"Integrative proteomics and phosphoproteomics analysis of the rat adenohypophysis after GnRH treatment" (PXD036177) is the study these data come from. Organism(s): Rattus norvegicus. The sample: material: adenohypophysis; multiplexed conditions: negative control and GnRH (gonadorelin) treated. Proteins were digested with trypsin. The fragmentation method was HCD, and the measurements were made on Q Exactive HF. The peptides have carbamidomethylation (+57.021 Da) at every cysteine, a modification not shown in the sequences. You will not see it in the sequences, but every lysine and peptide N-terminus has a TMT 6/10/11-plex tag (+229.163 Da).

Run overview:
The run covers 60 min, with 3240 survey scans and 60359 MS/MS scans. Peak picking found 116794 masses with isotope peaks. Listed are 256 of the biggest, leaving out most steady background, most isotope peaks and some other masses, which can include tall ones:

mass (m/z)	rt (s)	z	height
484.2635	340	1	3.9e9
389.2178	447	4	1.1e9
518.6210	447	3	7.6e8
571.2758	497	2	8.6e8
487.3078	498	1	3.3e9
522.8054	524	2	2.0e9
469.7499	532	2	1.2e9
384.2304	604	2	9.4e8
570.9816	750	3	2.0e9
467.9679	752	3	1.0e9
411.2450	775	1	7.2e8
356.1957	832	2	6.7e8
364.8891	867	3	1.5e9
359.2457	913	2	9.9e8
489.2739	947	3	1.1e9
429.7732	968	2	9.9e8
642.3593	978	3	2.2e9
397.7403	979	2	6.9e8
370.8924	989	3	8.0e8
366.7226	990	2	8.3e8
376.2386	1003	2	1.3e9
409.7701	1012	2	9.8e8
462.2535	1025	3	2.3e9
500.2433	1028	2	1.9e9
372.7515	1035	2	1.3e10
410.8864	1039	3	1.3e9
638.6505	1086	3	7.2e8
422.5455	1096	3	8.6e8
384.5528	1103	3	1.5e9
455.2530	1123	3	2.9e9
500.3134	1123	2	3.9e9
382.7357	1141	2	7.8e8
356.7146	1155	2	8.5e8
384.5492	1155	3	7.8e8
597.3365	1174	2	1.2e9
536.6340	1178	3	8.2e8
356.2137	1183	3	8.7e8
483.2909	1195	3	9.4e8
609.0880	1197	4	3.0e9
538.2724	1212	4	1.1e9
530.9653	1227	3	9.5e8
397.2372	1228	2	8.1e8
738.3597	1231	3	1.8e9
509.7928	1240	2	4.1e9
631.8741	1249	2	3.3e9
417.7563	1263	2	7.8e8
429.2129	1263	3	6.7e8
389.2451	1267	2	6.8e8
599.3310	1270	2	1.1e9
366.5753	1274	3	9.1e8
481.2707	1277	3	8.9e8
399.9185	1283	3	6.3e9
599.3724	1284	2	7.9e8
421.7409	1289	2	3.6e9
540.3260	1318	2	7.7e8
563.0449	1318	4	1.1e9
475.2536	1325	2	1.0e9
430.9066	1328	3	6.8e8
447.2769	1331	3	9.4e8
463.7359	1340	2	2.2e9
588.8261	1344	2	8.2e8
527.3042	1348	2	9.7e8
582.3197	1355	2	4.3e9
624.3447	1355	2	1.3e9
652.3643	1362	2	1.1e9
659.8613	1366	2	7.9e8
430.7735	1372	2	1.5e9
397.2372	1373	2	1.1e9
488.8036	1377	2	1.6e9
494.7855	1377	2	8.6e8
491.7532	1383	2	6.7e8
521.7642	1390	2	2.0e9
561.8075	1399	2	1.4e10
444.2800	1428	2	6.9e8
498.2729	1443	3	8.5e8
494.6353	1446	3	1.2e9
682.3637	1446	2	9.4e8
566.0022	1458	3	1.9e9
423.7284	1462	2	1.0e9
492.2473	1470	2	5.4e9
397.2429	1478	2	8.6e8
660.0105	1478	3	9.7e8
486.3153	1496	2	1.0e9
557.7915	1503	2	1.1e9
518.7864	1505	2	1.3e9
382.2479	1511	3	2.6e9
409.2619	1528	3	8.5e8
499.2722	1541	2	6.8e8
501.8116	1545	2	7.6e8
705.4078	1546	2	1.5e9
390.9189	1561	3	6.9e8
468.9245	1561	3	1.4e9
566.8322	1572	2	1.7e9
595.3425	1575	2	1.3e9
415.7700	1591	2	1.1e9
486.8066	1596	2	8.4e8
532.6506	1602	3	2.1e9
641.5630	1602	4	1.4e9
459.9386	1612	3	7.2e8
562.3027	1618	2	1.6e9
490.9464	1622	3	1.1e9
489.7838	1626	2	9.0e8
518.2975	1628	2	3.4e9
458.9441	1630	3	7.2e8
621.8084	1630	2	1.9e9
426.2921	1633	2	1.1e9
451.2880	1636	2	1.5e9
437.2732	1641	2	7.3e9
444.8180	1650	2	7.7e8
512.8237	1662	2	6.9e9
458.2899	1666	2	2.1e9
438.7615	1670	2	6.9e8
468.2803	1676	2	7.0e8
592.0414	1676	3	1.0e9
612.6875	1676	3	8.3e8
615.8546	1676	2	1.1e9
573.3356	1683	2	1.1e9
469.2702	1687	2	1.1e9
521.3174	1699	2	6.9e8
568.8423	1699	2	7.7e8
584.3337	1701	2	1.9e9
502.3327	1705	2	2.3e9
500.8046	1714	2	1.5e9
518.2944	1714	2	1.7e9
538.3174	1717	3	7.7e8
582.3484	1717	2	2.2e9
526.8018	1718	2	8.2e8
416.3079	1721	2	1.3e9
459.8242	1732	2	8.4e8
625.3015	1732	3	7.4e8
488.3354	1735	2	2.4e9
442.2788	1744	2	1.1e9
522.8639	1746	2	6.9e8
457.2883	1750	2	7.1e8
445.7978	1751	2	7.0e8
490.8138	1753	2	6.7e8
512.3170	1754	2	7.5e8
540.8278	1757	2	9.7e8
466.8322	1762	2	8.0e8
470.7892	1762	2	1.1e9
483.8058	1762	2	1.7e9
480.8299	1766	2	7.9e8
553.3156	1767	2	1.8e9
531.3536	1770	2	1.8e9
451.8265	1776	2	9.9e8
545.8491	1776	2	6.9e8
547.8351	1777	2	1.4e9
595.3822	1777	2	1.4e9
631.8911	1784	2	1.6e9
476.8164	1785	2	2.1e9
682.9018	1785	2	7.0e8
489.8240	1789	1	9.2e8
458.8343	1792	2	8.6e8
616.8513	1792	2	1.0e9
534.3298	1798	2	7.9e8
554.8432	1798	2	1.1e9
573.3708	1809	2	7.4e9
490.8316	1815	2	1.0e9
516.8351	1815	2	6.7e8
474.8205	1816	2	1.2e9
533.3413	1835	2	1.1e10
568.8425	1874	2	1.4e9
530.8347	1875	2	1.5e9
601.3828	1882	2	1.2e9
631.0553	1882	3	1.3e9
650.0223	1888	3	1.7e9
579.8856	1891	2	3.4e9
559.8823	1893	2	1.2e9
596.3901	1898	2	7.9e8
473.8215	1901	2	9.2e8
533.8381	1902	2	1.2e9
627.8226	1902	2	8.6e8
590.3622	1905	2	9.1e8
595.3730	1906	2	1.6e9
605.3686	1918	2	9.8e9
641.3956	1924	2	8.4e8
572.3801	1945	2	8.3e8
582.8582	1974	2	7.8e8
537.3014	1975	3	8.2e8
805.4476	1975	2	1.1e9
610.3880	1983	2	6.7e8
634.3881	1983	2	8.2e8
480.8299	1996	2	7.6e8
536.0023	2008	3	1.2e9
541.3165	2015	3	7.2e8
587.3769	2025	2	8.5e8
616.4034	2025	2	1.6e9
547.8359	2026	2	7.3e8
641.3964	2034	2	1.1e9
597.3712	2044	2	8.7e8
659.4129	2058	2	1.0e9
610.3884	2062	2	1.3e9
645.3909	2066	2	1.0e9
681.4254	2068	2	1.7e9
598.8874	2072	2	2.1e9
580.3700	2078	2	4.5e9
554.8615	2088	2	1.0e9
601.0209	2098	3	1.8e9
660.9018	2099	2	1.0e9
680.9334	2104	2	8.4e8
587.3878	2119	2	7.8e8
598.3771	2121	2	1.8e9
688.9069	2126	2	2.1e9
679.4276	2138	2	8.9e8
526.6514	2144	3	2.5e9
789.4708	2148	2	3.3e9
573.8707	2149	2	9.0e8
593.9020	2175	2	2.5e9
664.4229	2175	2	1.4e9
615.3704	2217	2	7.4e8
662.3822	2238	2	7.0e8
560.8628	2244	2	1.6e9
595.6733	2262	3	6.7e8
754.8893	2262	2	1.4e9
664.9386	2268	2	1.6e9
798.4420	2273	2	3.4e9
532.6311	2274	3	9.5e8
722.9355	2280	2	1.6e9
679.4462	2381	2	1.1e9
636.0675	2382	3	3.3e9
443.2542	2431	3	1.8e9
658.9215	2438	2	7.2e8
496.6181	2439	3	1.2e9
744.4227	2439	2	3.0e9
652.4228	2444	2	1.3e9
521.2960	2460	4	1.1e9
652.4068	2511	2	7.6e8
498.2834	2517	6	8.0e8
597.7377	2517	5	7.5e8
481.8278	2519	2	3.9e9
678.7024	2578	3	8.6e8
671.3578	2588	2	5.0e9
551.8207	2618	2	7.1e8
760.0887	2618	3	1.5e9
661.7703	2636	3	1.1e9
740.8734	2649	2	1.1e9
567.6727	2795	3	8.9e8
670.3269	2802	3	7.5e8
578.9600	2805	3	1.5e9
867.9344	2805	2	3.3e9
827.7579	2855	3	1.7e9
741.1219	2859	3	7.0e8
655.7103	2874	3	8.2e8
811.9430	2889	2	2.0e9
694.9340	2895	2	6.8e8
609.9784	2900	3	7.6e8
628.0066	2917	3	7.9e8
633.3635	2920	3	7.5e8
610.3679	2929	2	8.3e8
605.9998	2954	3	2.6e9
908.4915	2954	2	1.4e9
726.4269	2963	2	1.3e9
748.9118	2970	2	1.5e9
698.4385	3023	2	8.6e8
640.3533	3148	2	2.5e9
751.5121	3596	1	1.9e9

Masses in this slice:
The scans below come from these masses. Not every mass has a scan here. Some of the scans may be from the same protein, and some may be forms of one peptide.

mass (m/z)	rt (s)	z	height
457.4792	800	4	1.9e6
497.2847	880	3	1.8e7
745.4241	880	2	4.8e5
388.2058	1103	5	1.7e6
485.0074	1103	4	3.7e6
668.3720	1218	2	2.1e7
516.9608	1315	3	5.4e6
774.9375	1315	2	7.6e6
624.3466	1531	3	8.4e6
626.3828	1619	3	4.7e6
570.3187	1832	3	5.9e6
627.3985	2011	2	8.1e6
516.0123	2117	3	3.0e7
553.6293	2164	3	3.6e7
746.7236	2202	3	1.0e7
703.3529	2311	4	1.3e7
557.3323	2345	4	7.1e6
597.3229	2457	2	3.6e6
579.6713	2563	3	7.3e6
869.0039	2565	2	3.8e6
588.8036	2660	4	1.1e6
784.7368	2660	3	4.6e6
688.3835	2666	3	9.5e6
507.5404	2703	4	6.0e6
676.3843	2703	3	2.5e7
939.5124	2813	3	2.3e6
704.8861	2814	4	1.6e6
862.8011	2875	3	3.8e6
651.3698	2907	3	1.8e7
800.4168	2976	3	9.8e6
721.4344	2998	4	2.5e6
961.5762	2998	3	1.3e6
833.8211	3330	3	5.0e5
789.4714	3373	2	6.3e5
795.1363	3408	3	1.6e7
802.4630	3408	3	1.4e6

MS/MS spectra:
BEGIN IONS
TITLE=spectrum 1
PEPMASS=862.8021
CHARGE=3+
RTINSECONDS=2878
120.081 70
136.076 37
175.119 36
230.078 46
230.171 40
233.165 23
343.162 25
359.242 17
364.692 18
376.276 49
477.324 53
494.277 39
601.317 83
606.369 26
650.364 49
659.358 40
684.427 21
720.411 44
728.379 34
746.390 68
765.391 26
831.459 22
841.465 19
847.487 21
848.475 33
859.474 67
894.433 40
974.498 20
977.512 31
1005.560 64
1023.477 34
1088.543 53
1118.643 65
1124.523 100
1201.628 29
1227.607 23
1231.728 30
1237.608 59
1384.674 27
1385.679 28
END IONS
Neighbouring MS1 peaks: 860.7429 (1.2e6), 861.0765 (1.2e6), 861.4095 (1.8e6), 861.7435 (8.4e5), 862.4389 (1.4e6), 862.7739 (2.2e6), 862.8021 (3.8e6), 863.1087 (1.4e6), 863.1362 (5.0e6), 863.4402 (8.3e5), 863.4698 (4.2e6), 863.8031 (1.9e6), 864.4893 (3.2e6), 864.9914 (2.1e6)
Match: LQVNYTGLIQSYEQNETK
Probability: 0.99
Fragment matches: {"b8": 1118.643, "b7": 1005.560, "y2": 477.324, "y1": 376.276, "y4": 720.411, "whole tag": 230.171, "imm(Y)": 136.076, "y5": 848.475, "y6": 977.512, "b9": 1231.728, "y3": 606.369, "y8": 1227.607, "b5": 847.487, "b4": 684.427}

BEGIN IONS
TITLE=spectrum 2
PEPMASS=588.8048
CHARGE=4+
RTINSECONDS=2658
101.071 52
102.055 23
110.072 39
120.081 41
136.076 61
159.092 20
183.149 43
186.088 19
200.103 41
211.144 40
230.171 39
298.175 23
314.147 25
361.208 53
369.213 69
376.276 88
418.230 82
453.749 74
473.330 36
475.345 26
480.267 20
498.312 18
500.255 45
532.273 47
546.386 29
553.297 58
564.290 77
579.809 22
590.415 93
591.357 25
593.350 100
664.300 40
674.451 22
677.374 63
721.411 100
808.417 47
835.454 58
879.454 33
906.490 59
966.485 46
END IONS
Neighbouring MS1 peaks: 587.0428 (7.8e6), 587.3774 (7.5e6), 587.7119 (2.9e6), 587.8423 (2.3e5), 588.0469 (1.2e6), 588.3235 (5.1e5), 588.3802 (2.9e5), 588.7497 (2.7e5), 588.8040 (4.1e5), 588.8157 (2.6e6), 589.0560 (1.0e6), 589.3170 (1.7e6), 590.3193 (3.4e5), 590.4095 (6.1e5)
Match: MMGDEGSAYWIAHQAVK
Probability: 0.99
Fragment matches: {"y1": 376.276, "imm(Y)": 136.076, "b1": 361.208, "imm(Q)": 101.071, "b4": 664.300, "whole tag": 230.171, "imm(H)": 110.072, "y3": 546.386, "y2": 475.345, "y8++": 591.357, "imm(E)": 102.055, "y4": 674.451, "imm(W)": 159.092, "y7++": 498.312}

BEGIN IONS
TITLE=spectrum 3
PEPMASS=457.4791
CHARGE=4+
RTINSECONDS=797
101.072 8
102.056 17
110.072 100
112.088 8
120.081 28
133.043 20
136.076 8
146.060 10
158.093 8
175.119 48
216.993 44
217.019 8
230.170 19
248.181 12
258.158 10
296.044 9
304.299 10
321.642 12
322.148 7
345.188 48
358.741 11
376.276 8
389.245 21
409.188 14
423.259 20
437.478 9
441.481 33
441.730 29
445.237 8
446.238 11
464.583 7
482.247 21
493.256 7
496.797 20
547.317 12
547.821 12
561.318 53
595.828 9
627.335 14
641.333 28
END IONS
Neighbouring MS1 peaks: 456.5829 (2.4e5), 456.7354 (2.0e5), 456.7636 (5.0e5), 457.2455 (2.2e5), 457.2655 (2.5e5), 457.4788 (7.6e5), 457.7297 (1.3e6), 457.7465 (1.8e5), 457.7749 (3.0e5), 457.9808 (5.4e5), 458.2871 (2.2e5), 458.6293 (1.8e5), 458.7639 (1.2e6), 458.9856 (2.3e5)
Match: EKEFECHSM[+15.9949]R
Probability: 0.99
Fragment matches: {"imm(H)": 110.072, "b5++": 561.318, "y3-CH4SO": 345.188, "y1": 175.119, "parent-CH4SO++++": 441.481, "parent-CH4SO++++ isotope": 441.730, "b6++": 641.333, "imm(F)": 120.081, "y4-CH4SO": 482.247, "imm(C(cam))": 133.043, "b3++": 423.259, "b4++": 496.797, "whole tag": 230.170, "imm(E)": 102.056, "y3": 409.188, "b2++": 358.741, "y2-CH4SO": 258.158, "imm(R-NH3)": 112.088, "y1-NH3": 158.093}

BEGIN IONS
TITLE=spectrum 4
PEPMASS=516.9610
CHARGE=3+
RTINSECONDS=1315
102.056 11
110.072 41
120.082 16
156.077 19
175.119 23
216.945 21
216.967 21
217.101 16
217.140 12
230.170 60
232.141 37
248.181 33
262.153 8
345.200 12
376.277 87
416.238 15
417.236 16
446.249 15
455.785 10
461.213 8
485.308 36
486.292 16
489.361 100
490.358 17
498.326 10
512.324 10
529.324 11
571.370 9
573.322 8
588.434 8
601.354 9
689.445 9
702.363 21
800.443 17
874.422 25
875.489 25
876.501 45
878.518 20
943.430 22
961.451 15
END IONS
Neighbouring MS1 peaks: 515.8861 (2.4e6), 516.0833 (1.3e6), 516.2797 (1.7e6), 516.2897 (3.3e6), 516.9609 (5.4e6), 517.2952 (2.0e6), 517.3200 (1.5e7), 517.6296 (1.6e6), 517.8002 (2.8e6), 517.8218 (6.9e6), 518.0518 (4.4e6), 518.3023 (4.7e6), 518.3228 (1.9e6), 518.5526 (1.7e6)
Match: QQSEGDSVIK
Probability: 0.99
Fragment matches: {"y2": 489.361, "y1": 376.277, "whole tag": 230.170, "b6": 874.422, "b7-H2O": 943.430, "b4": 702.363, "b2": 486.292, "b7": 961.451, "imm(E)": 102.056, "b3": 573.322, "y3": 588.434}

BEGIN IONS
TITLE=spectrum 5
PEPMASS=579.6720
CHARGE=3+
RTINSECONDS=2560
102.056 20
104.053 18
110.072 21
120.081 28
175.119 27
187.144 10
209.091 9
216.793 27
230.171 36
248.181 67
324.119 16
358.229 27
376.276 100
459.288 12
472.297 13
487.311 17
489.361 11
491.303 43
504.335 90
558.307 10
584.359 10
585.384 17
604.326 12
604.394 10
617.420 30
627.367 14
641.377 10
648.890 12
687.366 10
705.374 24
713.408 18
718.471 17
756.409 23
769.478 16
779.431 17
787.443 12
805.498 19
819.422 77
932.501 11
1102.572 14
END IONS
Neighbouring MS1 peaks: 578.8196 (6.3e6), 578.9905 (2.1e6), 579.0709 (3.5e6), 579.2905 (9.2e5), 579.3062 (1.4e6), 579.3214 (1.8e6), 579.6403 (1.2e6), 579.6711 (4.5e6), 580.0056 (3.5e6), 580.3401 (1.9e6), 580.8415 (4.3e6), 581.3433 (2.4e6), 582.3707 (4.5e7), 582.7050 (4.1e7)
Match: TSWTNLSTIQK
Probability: 0.99
Fragment matches: {"y1": 376.276, "y2": 504.335, "b5": 819.422, "whole tag": 230.171, "y3": 617.420, "b4": 705.374, "y5": 805.498, "y4": 718.471, "y2-NH3": 487.311, "b8-H2O": 1102.572, "b3": 604.326, "b6": 932.501, "b4-H2O": 687.366}

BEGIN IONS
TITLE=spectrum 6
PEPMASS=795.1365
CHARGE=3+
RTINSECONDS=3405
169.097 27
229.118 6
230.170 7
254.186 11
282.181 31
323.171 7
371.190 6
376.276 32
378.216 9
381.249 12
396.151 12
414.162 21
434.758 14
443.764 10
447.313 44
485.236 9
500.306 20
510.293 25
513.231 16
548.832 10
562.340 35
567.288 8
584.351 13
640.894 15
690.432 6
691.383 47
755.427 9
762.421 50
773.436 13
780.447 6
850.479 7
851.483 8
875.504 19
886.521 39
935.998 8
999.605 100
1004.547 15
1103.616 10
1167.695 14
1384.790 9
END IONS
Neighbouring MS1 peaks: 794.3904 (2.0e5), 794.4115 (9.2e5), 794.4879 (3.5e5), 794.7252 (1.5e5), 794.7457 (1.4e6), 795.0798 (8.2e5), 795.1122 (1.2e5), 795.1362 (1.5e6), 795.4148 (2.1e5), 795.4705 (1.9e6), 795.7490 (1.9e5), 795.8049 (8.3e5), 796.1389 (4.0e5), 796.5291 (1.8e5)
Match: QLSQSLLPAIVELAEDAK
Probability: 0.99
Fragment matches: {"b7": 999.605, "y5": 762.421, "y4": 691.383, "y2": 447.313, "b6": 886.521, "y3": 562.340, "y1": 376.276, "internal LPA": 282.181, "internal PA": 169.097, "internal PAIVE": 510.293, "y6": 875.504, "y7": 1004.547, "b9": 1167.695, "b5": 773.436, "internal PAIV": 381.249, "y8": 1103.616, "y11": 1384.790, "b5-H2O": 755.427, "whole tag": 230.170, "internal VE": 229.118}

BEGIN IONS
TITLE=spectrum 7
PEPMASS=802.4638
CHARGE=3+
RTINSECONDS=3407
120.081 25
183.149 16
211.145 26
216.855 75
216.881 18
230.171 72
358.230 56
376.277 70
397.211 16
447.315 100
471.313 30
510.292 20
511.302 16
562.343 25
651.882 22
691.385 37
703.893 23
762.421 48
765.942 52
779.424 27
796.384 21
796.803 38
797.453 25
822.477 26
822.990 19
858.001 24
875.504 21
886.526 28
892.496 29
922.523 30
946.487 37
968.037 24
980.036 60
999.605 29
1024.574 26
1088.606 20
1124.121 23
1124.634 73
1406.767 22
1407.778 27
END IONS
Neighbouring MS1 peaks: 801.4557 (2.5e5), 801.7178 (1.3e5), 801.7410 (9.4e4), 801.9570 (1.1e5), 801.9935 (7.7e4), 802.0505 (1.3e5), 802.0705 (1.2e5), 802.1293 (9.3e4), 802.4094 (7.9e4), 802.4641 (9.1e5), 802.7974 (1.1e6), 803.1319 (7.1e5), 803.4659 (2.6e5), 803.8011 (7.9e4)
Relative to scan 6, this peptide measures about 21.98 Da heavier. Shared peaks include scan 6's b6, b7, y1, y2, y3, y4, y5 and y6. Moved by the same mass: that scan's y11 to 1406.767.
Match: QLSQSLLPAIVELAEDAK with a sodium ion in place of a proton (+21.982 Da); the site is not settled
Probability: 0.90
Fragment matches: {"y2": 447.315, "whole tag": 230.171, "y1": 376.277, "b1": 358.230, "y5": 762.421, "y4": 691.385, "b2": 471.313, "b7": 999.605, "b6": 886.526, "y11 isotope": 1407.778, "y17++": 1024.574, "y3": 562.343, "y16++": 968.037, "y11++": 703.893, "y11": 1406.767, "y6": 875.504}

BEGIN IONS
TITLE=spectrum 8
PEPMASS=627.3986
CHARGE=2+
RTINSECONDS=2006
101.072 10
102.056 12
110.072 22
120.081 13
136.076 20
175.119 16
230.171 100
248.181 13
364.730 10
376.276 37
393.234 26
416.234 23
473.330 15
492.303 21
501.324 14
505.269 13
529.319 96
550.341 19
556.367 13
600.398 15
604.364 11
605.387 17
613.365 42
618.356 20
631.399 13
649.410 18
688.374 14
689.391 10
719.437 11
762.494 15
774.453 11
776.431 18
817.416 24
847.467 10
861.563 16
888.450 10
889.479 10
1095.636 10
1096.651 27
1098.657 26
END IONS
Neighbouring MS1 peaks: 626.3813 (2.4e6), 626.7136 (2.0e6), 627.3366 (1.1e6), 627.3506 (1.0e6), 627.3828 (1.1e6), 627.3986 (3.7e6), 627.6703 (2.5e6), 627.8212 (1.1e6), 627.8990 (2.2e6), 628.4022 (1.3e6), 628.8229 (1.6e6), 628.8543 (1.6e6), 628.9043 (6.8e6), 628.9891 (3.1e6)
Match: YVIVSSK
Probability: 0.99
Fragment matches: {"whole tag": 230.171, "y1": 376.276, "b1": 393.234, "b2": 492.303, "imm(Y)": 136.076, "y3": 550.341, "y4": 649.410, "b3": 605.387, "y6": 861.563, "y5": 762.494, "y4-H2O": 631.399}

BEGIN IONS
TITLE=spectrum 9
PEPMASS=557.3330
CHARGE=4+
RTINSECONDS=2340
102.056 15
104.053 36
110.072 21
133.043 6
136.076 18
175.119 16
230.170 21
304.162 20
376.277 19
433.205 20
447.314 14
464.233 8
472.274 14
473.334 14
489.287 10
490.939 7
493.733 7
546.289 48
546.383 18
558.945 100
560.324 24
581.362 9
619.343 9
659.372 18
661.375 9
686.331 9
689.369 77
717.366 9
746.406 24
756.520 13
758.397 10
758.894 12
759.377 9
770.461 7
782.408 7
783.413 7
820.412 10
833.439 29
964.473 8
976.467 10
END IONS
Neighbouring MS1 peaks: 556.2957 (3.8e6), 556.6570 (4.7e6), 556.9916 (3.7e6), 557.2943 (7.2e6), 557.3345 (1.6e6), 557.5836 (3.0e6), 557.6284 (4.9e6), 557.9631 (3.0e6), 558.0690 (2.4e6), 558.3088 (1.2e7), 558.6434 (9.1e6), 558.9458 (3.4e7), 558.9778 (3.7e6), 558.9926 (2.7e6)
Match: LTHCADWKPLVAK
Probability: 0.90
Fragment matches: {"imm(H)": 110.072, "whole tag": 230.170, "y1": 376.277, "y3": 546.383, "y2": 447.314, "y5": 756.520, "b3": 581.362, "b6++": 464.233, "b8+++": 490.939, "imm(C(cam))": 133.043}

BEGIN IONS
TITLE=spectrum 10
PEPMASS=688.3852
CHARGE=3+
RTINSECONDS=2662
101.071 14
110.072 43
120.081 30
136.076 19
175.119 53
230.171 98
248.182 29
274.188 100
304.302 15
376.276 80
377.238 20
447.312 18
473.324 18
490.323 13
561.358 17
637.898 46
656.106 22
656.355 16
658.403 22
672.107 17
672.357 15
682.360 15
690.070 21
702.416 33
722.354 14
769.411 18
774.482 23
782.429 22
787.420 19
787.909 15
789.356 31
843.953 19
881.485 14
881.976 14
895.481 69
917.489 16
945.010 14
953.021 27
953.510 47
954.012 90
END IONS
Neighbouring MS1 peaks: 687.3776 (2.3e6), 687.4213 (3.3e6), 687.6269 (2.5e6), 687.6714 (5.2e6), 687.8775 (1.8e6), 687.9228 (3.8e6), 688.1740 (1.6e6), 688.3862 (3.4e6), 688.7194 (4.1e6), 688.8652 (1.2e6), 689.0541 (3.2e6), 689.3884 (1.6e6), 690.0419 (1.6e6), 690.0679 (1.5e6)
Match: FLAQLKDECPEVR
Probability: 0.99
Fragment matches: {"y2": 274.188, "whole tag": 230.171, "b11++": 895.481, "y1": 175.119, "b7++": 637.898, "b8++": 702.416, "y6": 789.356, "imm(F)": 120.081, "b9++": 782.429, "b1": 377.238, "y11++": 787.420, "y12++": 843.953, "b3": 561.358, "imm(Q)": 101.071, "b12++": 945.010, "b2": 490.323}

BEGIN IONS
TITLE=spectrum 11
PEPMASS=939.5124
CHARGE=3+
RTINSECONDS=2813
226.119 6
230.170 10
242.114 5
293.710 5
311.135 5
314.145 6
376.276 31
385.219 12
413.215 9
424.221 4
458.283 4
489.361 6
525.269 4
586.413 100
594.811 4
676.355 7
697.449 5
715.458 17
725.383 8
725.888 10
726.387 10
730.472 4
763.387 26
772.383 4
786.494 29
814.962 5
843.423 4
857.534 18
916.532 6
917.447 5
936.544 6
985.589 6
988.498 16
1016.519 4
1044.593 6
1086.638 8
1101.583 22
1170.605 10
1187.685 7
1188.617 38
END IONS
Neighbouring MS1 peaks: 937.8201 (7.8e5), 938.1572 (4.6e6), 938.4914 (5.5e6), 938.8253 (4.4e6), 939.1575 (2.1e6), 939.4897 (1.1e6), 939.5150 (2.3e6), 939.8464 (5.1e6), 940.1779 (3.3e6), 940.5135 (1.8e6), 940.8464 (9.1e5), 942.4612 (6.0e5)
Match: LDSMSPQLSPGSSLTTQAAEPLK
Probability: 0.99
Fragment matches: {"y3": 586.413, "b9": 1188.617, "y1": 376.276, "y5": 786.494, "b5": 763.387, "b8": 1101.583, "y6": 857.534, "y4": 715.458, "b7": 988.498, "b9-H2O": 1170.605, "whole tag": 230.170, "y8": 1086.638, "b4": 676.355, "y9": 1187.685, "y2": 489.361, "internal PQ": 226.119, "y7": 985.589, "y3++": 293.710, "internal SPG": 242.114, "y14++": 814.962, "y4-H2O": 697.449, "b2": 458.283}

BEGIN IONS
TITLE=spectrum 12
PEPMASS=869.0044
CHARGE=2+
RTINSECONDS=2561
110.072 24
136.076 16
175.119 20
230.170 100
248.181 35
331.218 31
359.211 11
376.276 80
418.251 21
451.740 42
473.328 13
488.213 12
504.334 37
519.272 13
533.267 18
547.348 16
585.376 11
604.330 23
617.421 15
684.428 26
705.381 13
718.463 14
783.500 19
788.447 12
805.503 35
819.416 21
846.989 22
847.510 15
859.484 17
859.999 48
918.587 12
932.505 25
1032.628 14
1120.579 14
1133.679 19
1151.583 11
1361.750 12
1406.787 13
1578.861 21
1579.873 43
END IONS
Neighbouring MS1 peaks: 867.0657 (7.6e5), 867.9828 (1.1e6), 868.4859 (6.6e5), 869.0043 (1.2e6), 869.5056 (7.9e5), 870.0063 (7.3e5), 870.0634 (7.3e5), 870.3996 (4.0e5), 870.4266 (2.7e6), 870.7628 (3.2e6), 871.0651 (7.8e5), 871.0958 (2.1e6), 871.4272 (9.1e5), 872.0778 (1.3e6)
Same neutral mass as scan 5, at another charge and at about the same time. The peaks in common include scan 5's b4, b5, b6, y1, y2, y3, y4 and y5.
Match: TSWTNLSTIQK
Probability: 0.99
Fragment matches: {"whole tag": 230.170, "y1": 376.276, "parent-H2O++": 859.999, "y2": 504.334, "y5": 805.503, "b1": 331.218, "b6": 932.505, "b3": 604.330, "b2": 418.251, "b5": 819.416, "y8": 1133.679, "y3": 617.421, "b8": 1120.579, "y4": 718.463, "y7": 1032.628, "y10": 1406.787, "b4": 705.381, "b10": 1361.750, "y6": 918.587}

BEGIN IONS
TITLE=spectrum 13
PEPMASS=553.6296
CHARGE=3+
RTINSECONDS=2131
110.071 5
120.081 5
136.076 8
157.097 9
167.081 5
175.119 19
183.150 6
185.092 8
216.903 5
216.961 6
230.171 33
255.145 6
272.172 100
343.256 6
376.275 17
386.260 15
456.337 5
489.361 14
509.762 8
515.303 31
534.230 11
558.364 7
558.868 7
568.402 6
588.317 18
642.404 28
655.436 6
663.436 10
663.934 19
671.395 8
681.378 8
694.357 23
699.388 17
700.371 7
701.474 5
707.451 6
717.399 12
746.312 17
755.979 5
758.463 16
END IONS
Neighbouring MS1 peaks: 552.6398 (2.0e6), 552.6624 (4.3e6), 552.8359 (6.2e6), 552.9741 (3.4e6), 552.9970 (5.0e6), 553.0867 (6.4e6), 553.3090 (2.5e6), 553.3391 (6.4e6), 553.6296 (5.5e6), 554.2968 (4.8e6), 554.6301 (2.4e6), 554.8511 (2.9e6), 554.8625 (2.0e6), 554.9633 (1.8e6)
Match: LIADFRDDPDPR
Probability: 0.99
Fragment matches: {"y2": 272.172, "whole tag": 230.171, "b4": 642.404, "b10++": 694.357, "y1": 175.119, "b8++": 588.317, "internal DFRD": 534.230, "b1": 343.256, "y2-NH3": 255.145, "imm(F)": 120.081, "b2": 456.337}

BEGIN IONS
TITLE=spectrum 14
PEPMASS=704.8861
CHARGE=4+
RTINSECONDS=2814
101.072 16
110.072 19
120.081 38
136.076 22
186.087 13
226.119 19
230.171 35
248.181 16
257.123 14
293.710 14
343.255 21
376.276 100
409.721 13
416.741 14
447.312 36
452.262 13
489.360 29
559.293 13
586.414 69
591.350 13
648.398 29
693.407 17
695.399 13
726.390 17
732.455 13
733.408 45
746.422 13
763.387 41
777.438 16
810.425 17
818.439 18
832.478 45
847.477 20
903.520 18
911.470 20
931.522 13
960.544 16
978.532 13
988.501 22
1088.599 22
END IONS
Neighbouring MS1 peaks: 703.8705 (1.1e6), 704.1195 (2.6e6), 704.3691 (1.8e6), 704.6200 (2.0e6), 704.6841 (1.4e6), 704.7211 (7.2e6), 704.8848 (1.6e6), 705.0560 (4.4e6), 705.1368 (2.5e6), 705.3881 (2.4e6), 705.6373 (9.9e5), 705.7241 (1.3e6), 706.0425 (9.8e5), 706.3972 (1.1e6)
The same neutral mass as scan 11, in a different charge state and at about the same time. Shared peaks include that scan's b5, b7, y1, y2, y3 and y3++.
Match: LDSMSPQLSPGSSLTTQAAEPLK
Probability: 0.90
Fragment matches: {"y1": 376.276, "y3": 586.414, "b5": 763.387, "whole tag": 230.171, "y2": 489.360, "b7": 988.501, "b1": 343.255, "imm(Q)": 101.072, "y3++": 293.710}

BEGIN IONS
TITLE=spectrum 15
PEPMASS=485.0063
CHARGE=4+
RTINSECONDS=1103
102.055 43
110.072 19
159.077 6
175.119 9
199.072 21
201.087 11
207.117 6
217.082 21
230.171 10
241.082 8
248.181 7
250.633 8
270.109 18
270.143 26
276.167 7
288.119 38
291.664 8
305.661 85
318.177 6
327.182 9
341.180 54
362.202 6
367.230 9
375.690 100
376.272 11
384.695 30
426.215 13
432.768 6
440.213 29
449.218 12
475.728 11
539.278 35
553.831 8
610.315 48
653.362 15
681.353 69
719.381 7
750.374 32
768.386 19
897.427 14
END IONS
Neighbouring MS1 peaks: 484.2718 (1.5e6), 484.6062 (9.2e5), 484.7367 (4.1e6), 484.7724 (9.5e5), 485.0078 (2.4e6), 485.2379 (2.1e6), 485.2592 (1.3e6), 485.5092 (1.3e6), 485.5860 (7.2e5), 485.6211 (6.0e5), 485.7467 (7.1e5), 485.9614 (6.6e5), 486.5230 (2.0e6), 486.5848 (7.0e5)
Match: LRDHLLESEDSHTR
Probability: 0.90
Fragment matches: {"imm(E)": 102.055, "imm(H)": 110.072, "whole tag": 230.171, "y1": 175.119, "y4++": 250.633, "b7++": 553.831, "y2": 276.167, "b10++": 719.381, "b5++": 432.768, "y3++": 207.117}

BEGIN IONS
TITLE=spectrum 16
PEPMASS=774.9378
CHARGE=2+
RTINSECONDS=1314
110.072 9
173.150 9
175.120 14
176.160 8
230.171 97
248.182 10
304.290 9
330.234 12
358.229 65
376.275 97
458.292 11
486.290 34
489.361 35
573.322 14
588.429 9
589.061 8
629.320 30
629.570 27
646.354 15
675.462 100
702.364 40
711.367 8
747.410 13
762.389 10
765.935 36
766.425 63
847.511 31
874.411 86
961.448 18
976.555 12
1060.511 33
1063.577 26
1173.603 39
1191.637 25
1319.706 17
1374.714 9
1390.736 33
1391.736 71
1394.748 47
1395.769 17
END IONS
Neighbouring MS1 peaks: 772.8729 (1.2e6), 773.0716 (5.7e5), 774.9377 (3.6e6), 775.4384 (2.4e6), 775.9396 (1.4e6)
The same neutral mass as scan 4, at another charge and at about the same time. The peaks in common include that scan's b2, b3, b4, b6, b7, y1, y2 and y3.
Match: QQSEGDSVIK
Probability: 0.99
Fragment matches: {"y4": 675.462, "whole tag": 230.171, "y1": 376.275, "b6": 874.411, "b1": 358.229, "parent-NH3++": 766.425, "b4": 702.364, "b9": 1173.603, "parent-H2O++": 765.935, "y2": 489.361, "b2": 486.290, "b8": 1060.511, "y6": 847.511, "y8": 1063.577, "y9": 1191.637, "b7": 961.448, "b3": 573.322, "a1": 330.234, "y7": 976.555, "a2": 458.292, "y3": 588.429}

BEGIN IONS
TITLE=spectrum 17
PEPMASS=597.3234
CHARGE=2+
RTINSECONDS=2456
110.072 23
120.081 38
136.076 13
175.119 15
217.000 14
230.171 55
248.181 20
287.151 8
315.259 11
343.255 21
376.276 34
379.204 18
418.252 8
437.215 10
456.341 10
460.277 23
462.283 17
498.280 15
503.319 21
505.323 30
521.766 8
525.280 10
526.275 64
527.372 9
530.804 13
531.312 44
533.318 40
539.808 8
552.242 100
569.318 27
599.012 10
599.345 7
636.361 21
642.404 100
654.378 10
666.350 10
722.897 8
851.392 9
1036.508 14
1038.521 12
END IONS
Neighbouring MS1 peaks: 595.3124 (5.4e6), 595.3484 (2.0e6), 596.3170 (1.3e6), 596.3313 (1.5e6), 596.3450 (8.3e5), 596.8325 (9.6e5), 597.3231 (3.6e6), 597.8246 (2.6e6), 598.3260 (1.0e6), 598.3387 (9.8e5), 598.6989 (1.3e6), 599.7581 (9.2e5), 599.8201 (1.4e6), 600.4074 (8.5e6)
Relative to scan 13, this peptide measures about 465.23 Da lighter. The peaks in common include that scan's b1, b2 and b4.
Match: LIADFRDD
Probability: 0.95
Fragment matches: {"y4": 552.242, "b4": 642.404, "whole tag": 230.171, "imm(F)": 120.081, "b1": 343.255, "b7++": 530.804, "a1": 315.259, "b2": 456.341, "y7": 851.392, "b3": 527.372}

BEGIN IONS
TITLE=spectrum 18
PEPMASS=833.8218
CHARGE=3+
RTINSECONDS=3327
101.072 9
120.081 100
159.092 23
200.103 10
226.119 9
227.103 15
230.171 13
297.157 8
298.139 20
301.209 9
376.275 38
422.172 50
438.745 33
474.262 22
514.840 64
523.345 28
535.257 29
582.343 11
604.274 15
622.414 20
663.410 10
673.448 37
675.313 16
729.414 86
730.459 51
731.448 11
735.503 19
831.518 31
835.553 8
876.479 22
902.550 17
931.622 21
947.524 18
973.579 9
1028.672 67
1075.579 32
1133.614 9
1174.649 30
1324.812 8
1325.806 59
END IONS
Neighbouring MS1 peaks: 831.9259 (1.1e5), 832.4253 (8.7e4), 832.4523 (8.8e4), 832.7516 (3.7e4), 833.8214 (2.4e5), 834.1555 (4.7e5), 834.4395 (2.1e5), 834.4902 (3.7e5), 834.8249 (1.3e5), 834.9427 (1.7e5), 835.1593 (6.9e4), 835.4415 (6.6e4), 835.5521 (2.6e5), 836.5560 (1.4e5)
Match: APPSFFAQVPQ[+0.9840]APPVLVFK
Probability: 0.95
Fragment matches: {"imm(F)": 120.081, "b5": 729.414, "y7": 1028.672, "y7++": 514.840, "y10": 1325.806, "y1": 376.275, "b8": 1075.579, "b9": 1174.649, "y2": 523.345, "b6": 876.479, "y6": 931.622, "internal PQ[+0.9840]A": 298.139, "y3": 622.414, "y4": 735.503, "b7": 947.524, "internal PQ[+0.9840]": 227.103, "whole tag": 230.171, "b4": 582.343, "internal AQ": 200.103, "y10++": 663.410, "b1": 301.209, "imm(Q)": 101.072}

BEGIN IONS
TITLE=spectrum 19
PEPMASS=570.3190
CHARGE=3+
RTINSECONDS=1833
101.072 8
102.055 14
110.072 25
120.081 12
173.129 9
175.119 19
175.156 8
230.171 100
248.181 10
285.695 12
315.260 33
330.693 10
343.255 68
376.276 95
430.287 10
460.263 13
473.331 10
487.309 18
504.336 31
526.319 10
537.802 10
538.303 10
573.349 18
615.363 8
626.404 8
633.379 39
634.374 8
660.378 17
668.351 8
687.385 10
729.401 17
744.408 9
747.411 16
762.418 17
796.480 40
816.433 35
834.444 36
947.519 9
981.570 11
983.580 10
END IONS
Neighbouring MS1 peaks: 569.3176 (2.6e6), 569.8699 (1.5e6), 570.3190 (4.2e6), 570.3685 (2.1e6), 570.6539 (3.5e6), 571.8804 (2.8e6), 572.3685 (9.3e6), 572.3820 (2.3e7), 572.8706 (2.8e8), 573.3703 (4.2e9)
Match: ETLSSSLEEQK
Probability: 0.99
Fragment matches: {"whole tag": 230.171, "y1": 376.276, "y3": 633.379, "b6": 834.444, "b6-H2O": 816.433, "y2": 504.336, "y2-NH3": 487.309, "b3": 573.349, "y4": 762.418, "b4": 660.378, "b5-H2O": 729.401, "b5": 747.411, "imm(E)": 102.055, "b2": 460.263, "y4-H2O": 744.408, "b7": 947.519, "y3-H2O": 615.363, "imm(Q)": 101.072}

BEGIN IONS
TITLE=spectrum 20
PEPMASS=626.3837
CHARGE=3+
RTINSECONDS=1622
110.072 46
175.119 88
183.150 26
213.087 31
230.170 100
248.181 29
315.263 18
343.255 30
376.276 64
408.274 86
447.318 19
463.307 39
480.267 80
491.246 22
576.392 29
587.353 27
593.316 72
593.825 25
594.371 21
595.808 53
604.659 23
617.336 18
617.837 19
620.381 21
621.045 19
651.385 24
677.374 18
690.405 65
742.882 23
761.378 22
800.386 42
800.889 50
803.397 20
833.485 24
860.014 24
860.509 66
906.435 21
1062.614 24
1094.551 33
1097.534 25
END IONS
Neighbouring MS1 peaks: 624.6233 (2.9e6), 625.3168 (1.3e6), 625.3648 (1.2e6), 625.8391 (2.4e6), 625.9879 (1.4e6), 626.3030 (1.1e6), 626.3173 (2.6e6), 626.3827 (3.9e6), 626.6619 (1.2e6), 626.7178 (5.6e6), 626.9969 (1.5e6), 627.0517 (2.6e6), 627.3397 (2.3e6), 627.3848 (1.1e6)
Match: LKDTQEQLSK
Probability: 0.99
Fragment matches: {"whole tag": 230.170, "b3++": 408.274, "y1": 376.276, "y2": 463.307, "b1": 343.255, "y3": 576.392, "b6++": 587.353, "y7": 1062.614, "y5": 833.485, "b7++": 651.385, "parent-H2O+++": 620.381, "a1": 315.263}

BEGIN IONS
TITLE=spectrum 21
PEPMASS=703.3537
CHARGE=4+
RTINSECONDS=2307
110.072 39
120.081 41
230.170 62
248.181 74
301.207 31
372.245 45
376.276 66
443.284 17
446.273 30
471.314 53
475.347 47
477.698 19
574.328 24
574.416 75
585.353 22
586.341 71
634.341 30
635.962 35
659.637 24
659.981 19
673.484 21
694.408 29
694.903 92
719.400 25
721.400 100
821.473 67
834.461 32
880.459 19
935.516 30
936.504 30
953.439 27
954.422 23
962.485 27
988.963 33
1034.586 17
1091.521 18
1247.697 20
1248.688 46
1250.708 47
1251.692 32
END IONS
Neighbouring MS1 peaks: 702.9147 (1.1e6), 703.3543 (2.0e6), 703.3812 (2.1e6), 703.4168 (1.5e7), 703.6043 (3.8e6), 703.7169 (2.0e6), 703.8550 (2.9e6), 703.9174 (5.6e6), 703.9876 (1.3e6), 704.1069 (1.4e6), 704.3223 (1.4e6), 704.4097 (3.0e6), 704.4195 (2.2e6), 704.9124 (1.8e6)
Match: none found
Some peaks fit a peptide that may have been co-isolated: AAAFEDQENETVVVK (3+), giving b2 372.245, y1 376.276, b3 443.284, y2 475.347, y3 574.416, y4 673.484, b7 962.485, b8 1091.521

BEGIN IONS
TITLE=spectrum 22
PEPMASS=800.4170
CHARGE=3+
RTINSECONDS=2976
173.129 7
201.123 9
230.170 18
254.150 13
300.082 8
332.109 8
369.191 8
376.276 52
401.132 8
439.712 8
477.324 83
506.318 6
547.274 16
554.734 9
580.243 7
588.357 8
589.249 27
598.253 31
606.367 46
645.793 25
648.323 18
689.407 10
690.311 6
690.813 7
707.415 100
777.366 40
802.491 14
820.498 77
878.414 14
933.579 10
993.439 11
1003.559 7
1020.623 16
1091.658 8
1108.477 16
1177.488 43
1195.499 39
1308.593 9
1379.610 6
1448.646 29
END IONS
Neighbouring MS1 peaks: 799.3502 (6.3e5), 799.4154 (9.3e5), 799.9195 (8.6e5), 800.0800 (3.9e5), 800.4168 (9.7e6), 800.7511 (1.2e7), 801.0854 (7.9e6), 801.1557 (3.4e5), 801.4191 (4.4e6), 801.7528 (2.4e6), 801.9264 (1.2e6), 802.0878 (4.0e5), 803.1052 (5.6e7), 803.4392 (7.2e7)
Match: DMATETDDSLASILTETK
Probability: 0.99
Fragment matches: {"y4": 707.415, "y2": 477.324, "y5": 820.498, "y1": 376.276, "y3": 606.367, "b9-H2O": 1177.488, "b5": 777.366, "b9": 1195.499, "b12-H2O": 1448.646, "whole tag": 230.170, "b4": 648.323, "b3": 547.274, "y7": 1020.623, "b8": 1108.477, "y5-H2O": 802.491, "b6": 878.414, "b7": 993.439, "y4-H2O": 689.407, "y6": 933.579, "b10": 1308.593, "internal SL": 201.123, "y8": 1091.658, "internal TDD": 332.109, "y3-H2O": 588.357, "internal SL-CO": 173.129, "b11": 1379.610}

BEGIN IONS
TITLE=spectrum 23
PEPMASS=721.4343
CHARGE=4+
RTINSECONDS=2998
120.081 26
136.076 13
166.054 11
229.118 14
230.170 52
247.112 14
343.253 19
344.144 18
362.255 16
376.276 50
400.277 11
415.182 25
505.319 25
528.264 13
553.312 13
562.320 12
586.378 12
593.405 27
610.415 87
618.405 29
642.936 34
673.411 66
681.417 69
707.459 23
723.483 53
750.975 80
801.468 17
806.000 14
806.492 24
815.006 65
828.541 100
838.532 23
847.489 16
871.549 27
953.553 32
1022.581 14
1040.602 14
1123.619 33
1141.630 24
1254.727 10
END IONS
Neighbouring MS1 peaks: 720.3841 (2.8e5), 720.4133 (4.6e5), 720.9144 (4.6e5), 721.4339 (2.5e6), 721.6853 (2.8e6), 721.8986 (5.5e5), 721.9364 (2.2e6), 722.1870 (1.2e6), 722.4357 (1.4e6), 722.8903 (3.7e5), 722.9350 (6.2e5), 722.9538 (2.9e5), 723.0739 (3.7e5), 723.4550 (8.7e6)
Match: IGPILDN[+0.9840]STLQSEVKPILEK
Probability: 0.99
Fragment matches: {"y5": 828.541, "b4": 610.415, "y9++": 750.975, "internal SEVK": 673.411, "y10++": 815.006, "whole tag": 230.170, "y1": 376.276, "y7++": 642.936, "b9-H2O": 1123.619, "b7": 953.553, "y3": 618.405, "y11++": 871.549, "y6++": 593.405, "y2": 505.319, "b9": 1141.630, "y10-NH3++": 806.492, "b6": 838.532, "y8++": 707.459, "b1": 343.253, "internal LDN[+0.9840]": 344.144, "y19+++": 847.489, "b8-H2O": 1022.581, "internal LD": 229.118, "y10-H2O++": 806.000, "internal EVK": 586.378, "b2": 400.277, "b10": 1254.727}

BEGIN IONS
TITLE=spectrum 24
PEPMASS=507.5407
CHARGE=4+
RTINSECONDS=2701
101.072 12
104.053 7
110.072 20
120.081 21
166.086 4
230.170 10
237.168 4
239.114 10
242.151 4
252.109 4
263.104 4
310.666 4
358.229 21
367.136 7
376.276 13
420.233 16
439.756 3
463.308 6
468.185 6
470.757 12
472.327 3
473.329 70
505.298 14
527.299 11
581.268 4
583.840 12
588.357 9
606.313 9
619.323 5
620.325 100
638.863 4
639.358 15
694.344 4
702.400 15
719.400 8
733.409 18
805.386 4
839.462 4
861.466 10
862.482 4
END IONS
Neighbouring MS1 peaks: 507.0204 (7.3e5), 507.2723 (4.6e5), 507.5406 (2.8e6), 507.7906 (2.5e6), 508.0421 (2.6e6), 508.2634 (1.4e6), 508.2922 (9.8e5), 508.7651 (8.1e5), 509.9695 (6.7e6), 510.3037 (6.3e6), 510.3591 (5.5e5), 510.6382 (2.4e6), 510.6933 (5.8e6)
Match: QFDIQLLTHNDPK
Probability: 0.99
Fragment matches: {"b3": 620.325, "y2": 473.329, "imm(F)": 120.081, "b1": 358.229, "imm(H)": 110.072, "b4": 733.409, "y5++": 420.233, "y4": 702.400, "y9-NH3++": 639.358, "b2": 505.298, "y1": 376.276, "y6++": 470.757, "imm(Q)": 101.072, "y8++": 583.840, "y7++": 527.299, "b5": 861.466, "whole tag": 230.170, "internal TH": 239.114, "y3": 588.357, "internal HND": 367.136, "internal THND": 468.185, "y9-H2O++": 638.863, "y2++": 237.168, "internal IQ": 242.151, "y5": 839.462, "internal HN": 252.109, "internal FD": 263.104}

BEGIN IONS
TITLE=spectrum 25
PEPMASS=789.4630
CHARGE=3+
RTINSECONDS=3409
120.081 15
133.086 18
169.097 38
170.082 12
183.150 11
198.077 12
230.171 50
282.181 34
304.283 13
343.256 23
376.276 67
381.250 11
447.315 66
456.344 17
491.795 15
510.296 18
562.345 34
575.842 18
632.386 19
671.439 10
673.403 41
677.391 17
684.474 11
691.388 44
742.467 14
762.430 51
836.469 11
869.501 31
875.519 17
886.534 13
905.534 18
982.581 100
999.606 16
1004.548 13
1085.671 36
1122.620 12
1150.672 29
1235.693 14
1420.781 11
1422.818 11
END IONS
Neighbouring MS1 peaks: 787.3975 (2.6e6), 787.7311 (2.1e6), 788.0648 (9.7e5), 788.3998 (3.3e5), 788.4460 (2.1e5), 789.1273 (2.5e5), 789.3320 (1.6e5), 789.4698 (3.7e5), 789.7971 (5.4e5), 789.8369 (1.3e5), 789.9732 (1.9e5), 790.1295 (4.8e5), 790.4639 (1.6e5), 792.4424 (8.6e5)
Match: no reliable match

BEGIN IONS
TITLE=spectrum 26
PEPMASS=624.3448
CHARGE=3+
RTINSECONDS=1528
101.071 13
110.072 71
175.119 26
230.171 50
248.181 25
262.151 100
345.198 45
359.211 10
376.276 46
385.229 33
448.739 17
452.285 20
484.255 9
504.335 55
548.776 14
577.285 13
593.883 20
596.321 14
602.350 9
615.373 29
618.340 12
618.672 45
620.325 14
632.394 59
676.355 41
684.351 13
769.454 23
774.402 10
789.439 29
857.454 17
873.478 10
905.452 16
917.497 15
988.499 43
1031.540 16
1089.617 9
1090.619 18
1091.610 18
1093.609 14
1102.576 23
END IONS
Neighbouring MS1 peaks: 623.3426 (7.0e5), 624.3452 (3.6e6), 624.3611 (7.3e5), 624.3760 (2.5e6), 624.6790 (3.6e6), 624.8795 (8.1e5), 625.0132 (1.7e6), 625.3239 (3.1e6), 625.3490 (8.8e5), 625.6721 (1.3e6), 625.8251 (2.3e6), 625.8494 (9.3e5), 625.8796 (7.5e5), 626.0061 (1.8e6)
Match: EMSVLQNAHQQK
Probability: 0.99
Fragment matches: {"imm(H)": 110.072, "y3": 632.394, "y2": 504.335, "whole tag": 230.171, "y1": 376.276, "parent-NH3+++": 618.672, "b4": 676.355, "y4++": 385.229, "b5": 789.439, "y4": 769.454, "b8": 1102.576, "b7": 1031.540, "b6": 917.497, "b9++": 620.325, "b3": 577.285, "imm(Q)": 101.071, "b10++": 684.351, "parent-H2O+++": 618.340, "b1": 359.211}

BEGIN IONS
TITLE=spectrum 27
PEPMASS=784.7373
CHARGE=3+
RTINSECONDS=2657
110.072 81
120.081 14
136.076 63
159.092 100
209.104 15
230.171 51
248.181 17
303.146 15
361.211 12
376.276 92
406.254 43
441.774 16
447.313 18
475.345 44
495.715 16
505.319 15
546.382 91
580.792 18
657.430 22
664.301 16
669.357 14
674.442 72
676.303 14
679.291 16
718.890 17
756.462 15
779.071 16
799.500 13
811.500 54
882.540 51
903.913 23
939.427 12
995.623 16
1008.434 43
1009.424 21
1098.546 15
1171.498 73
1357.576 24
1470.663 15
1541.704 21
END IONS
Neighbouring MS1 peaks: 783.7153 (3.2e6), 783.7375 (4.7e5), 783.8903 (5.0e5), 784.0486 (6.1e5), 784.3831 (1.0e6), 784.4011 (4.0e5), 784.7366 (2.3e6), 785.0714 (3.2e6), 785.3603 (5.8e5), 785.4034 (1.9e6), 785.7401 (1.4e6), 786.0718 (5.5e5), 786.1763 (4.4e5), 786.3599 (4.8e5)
Same neutral mass as scan 2, in a different charge state and at about the same time. Shared peaks include scan 2's b1, b4, y1, y2, y3 and y4.
Match: MMGDEGSAYWIAHQAVK
Probability: 0.99
Fragment matches: {"imm(W)": 159.092, "y1": 376.276, "y3": 546.382, "imm(H)": 110.072, "b9": 1171.498, "y4": 674.442, "imm(Y)": 136.076, "y5": 811.500, "whole tag": 230.171, "y6": 882.540, "y2": 475.345, "y5++": 406.254, "b8": 1008.434, "b10": 1357.576, "b14++": 903.913, "b12": 1541.704, "y6++": 441.774, "b4": 664.301, "y7": 995.623, "internal AH": 209.104, "b11": 1470.663, "b15++": 939.427, "b1": 361.211}

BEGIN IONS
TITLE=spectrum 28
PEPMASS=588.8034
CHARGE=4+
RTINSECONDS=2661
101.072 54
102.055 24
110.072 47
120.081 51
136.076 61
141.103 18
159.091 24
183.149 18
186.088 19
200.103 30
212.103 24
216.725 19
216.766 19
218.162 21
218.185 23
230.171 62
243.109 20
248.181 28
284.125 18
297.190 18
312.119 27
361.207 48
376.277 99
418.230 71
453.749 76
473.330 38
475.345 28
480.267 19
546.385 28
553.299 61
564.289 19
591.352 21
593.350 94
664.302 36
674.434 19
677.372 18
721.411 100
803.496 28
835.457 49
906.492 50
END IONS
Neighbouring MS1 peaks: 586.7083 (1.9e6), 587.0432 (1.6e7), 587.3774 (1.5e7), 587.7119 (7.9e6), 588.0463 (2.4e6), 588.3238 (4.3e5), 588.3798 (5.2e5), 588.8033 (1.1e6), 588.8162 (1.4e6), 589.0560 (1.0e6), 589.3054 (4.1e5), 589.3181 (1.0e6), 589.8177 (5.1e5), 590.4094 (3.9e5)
The same neutral mass as scan 27, at another charge and at about the same time. Recurring here: scan 27's b1, b4, y1, y2, y3 and y4.
Match: MMGDEGSAYWIAHQAVK
Probability: 0.90
Fragment matches: {"y1": 376.277, "whole tag": 230.171, "imm(Y)": 136.076, "imm(Q)": 101.072, "b1": 361.207, "imm(H)": 110.072, "b4": 664.302, "y2": 475.345, "y3": 546.385, "imm(E)": 102.055, "imm(W)": 159.091, "y8++": 591.352, "y4": 674.434}

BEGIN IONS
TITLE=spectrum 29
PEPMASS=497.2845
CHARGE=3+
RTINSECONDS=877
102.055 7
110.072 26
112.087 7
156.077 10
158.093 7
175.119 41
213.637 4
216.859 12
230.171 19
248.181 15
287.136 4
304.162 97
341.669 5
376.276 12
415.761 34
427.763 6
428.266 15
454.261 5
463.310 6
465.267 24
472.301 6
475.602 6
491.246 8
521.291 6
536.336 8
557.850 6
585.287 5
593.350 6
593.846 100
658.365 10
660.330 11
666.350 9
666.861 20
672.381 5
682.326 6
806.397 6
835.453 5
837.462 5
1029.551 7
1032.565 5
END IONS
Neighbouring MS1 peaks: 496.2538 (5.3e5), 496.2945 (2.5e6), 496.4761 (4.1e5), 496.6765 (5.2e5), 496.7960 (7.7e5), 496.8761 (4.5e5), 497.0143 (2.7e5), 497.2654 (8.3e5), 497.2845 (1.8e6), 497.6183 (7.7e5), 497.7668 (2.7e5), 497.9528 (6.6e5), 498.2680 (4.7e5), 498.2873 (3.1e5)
Match: KQDLQDER
Probability: 0.98
Fragment matches: {"b6++": 593.846, "y2": 304.162, "y1": 175.119, "b3++": 415.761, "whole tag": 230.171, "y5": 660.330, "b7++": 658.365, "b5++": 536.336, "imm(E)": 102.055, "imm(R-NH3)": 112.087, "y1-NH3": 158.093, "b4++": 472.301, "y2-NH3": 287.136}

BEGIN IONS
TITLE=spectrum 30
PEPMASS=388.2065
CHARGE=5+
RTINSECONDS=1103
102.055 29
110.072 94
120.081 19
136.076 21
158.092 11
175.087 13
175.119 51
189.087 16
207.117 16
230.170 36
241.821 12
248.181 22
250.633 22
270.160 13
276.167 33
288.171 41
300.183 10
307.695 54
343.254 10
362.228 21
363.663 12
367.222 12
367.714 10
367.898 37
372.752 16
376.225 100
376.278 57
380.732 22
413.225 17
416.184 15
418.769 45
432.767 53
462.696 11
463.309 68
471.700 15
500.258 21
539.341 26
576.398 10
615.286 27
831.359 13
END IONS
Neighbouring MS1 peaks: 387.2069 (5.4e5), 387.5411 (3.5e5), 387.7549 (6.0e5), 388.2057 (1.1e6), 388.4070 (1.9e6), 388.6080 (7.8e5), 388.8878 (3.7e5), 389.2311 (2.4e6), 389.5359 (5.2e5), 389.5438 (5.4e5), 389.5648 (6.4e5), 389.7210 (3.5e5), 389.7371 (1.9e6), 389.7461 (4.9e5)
Same neutral mass as scan 15, in a different charge state and at about the same time. Recurring here: scan 15's b5++, y1, y2, y3++ and y4++.
Match: LRDHLLESEDSHTR
Probability: 0.99
Fragment matches: {"b4++": 376.225, "imm(H)": 110.072, "b3++": 307.695, "b5++": 432.767, "y1": 175.119, "whole tag": 230.170, "y2": 276.167, "imm(E)": 102.055, "y5": 615.286, "y4++": 250.633, "y4": 500.258, "y3": 413.225, "y3++": 207.117, "y8-H2O++": 471.700, "y7++": 416.184, "y7": 831.359, "b4-H2O++": 367.222, "y6-H2O++": 363.663, "y1-NH3": 158.092, "b1": 343.254, "b4-NH3++": 367.714}

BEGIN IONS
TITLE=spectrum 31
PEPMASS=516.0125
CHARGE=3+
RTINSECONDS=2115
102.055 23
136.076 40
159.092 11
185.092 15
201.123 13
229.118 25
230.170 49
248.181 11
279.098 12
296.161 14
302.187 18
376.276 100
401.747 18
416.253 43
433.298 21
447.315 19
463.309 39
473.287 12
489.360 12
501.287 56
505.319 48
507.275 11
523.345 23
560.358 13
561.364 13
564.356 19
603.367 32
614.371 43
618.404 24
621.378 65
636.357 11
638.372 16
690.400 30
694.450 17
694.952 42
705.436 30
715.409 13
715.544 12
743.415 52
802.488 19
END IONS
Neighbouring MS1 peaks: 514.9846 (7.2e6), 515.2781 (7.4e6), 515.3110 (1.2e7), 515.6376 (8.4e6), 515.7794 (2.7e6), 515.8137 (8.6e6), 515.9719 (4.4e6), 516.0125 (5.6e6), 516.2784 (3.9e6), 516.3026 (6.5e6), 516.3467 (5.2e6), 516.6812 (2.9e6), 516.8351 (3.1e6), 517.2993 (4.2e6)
Match: EKDLLIK
Probability: 0.85
Other possibilities: EKDLLLK (0.05)
Mass alone cannot separate the I and L versions.
Fragment matches, assuming the first: {"y1": 376.276, "whole tag": 230.170, "b3++": 416.253, "imm(E)": 102.055, "y2": 489.360}

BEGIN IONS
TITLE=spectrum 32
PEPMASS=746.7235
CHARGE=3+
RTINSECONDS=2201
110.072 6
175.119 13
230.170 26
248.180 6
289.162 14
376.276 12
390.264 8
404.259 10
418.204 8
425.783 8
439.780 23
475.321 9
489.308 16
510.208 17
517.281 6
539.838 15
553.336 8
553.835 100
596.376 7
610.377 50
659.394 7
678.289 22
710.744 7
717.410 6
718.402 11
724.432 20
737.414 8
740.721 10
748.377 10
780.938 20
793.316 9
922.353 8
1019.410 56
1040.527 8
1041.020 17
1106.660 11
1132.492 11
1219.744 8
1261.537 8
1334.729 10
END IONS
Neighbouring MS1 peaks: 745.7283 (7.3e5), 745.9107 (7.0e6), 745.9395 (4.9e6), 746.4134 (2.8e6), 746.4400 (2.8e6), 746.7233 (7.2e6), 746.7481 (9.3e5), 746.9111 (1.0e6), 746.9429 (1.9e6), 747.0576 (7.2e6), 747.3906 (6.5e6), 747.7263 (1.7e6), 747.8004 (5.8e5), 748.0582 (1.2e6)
Match: KGYAVELPEDMEENR
Probability: 0.99
Fragment matches: {"b6++": 553.835, "y8": 1019.410, "b7++": 610.377, "whole tag": 230.170, "b4++": 439.780, "y5": 678.289, "b10++": 780.938, "y8++": 510.208, "b5++": 489.308, "y2": 289.162, "y1": 175.119, "y9": 1132.492, "b6": 1106.660, "b3++": 404.259, "parent-H2O+++": 740.721, "y6": 793.316, "y3": 418.204, "y7": 922.353, "y10": 1261.537, "b7": 1219.744}

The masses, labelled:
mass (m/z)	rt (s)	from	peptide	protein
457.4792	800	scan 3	EKEFECHSM[+15.9949]R	Similar to thyroid hormone receptor interactor 11 (A6JEJ2)
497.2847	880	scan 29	KQDLQDER	Rock2
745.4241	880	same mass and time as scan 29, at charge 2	KQDLQDER	Rock2
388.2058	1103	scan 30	LRDHLLESEDSHTR	Similar to thyroid hormone receptor interactor 11 (A6JEJ2)
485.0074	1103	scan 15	LRDHLLESEDSHTR	Similar to thyroid hormone receptor interactor 11 (A6JEJ2)
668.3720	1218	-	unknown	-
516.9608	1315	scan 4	QQSEGDSVIK	Similar to thyroid hormone receptor interactor 11 (A6JEJ2)
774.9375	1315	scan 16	QQSEGDSVIK	Similar to thyroid hormone receptor interactor 11 (A6JEJ2)
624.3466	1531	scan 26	EMSVLQNAHQQK	Similar to thyroid hormone receptor interactor 11 (A6JEJ2)
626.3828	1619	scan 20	LKDTQEQLSK	Rock2
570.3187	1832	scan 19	ETLSSSLEEQK	Similar to thyroid hormone receptor interactor 11 (A6JEJ2)
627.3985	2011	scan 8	YVIVSSK	Rock2
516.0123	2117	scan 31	EKDLLIK	Similar to thyroid hormone receptor interactor 11 (A6JEJ2)
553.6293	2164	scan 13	LIADFRDDPDPR	Got1
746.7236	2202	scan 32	KGYAVELPEDMEENR	Tdrkh
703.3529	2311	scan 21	unknown	-
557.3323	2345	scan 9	LTHCADWKPLVAK	Tdrkh
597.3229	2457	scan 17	LIADFRDD	Got1
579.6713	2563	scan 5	TSWTNLSTIQK	Tdrkh
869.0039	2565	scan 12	TSWTNLSTIQK	Tdrkh
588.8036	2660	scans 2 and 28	MMGDEGSAYWIAHQAVK	Nagk
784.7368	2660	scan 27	MMGDEGSAYWIAHQAVK	Nagk
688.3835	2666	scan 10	FLAQLKDECPEVR	Ppp2r1a
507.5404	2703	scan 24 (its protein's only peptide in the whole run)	QFDIQLLTHNDPK	Gclm (rests on one peptide)
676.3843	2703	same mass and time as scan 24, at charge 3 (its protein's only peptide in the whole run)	QFDIQLLTHNDPK	Gclm (rests on one peptide)
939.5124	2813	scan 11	LDSMSPQLSPGSSLTTQAAEPLK	Similar to thyroid hormone receptor interactor 11 (A6JEJ2)
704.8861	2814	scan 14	LDSMSPQLSPGSSLTTQAAEPLK	Similar to thyroid hormone receptor interactor 11 (A6JEJ2)
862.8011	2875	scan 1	LQVNYTGLIQSYEQNETK	Similar to thyroid hormone receptor interactor 11 (A6JEJ2)
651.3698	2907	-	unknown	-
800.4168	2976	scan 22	DMATETDDSLASILTETK	Tdrkh
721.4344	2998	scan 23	IGPILDN[+0.9840]STLQSEVKPILEK	Ppp2r1a
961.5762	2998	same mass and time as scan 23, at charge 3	IGPILDN[+0.9840]STLQSEVKPILEK	Ppp2r1a
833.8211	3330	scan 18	APPSFFAQVPQ[+0.9840]APPVLVFK	Got1
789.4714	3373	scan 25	unknown	-
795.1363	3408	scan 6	QLSQSLLPAIVELAEDAK	Ppp2r1a
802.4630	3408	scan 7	QLSQSLLPAIVELAEDAK with a sodium ion in place of a proton (+21.982 Da) (unlocalised)	Ppp2r1a

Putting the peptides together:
- Scans 1, 3, 4, 11, 14, 15, 16, 19, 26, 30 and 31: 8 peptides of Similar to thyroid hormone receptor interactor 11 (LOC314393, A6JEJ2). These scans cover residues 203-214, 489-498, 759-769, 1228-1245, 1274-1296, 1376-1382, 1460-1469 and 1549-1562 of its 1836 residues.
- Scans 5, 9, 12, 22 and 32: 4 peptides of Tudor and KH domain-containing protein (Tdrkh, A6K2Q7). These scans cover residues 6-16, 442-454, 489-503 and 511-528 of its 560 residues.
- Scans 6, 7, 10 and 23: 3 peptides of Protein phosphatase 2 scaffold subunit A alpha (Ppp2r1a, A0ABK0M661). These scans cover residues 369-381, 399-416 and 547-566 of its 593 residues.
- Scans 8, 20 and 29: 3 peptides of Rho-associated protein kinase 2 (Rock2, Q62868). These scans cover residues 901-908, 996-1005 and 1174-1180 of its 1388 residues.
- Scans 13, 17 and 18: 3 peptides of Aspartate aminotransferase, cytoplasmic (Got1, P13221). These scans cover residues 2-32 of its 413 residues.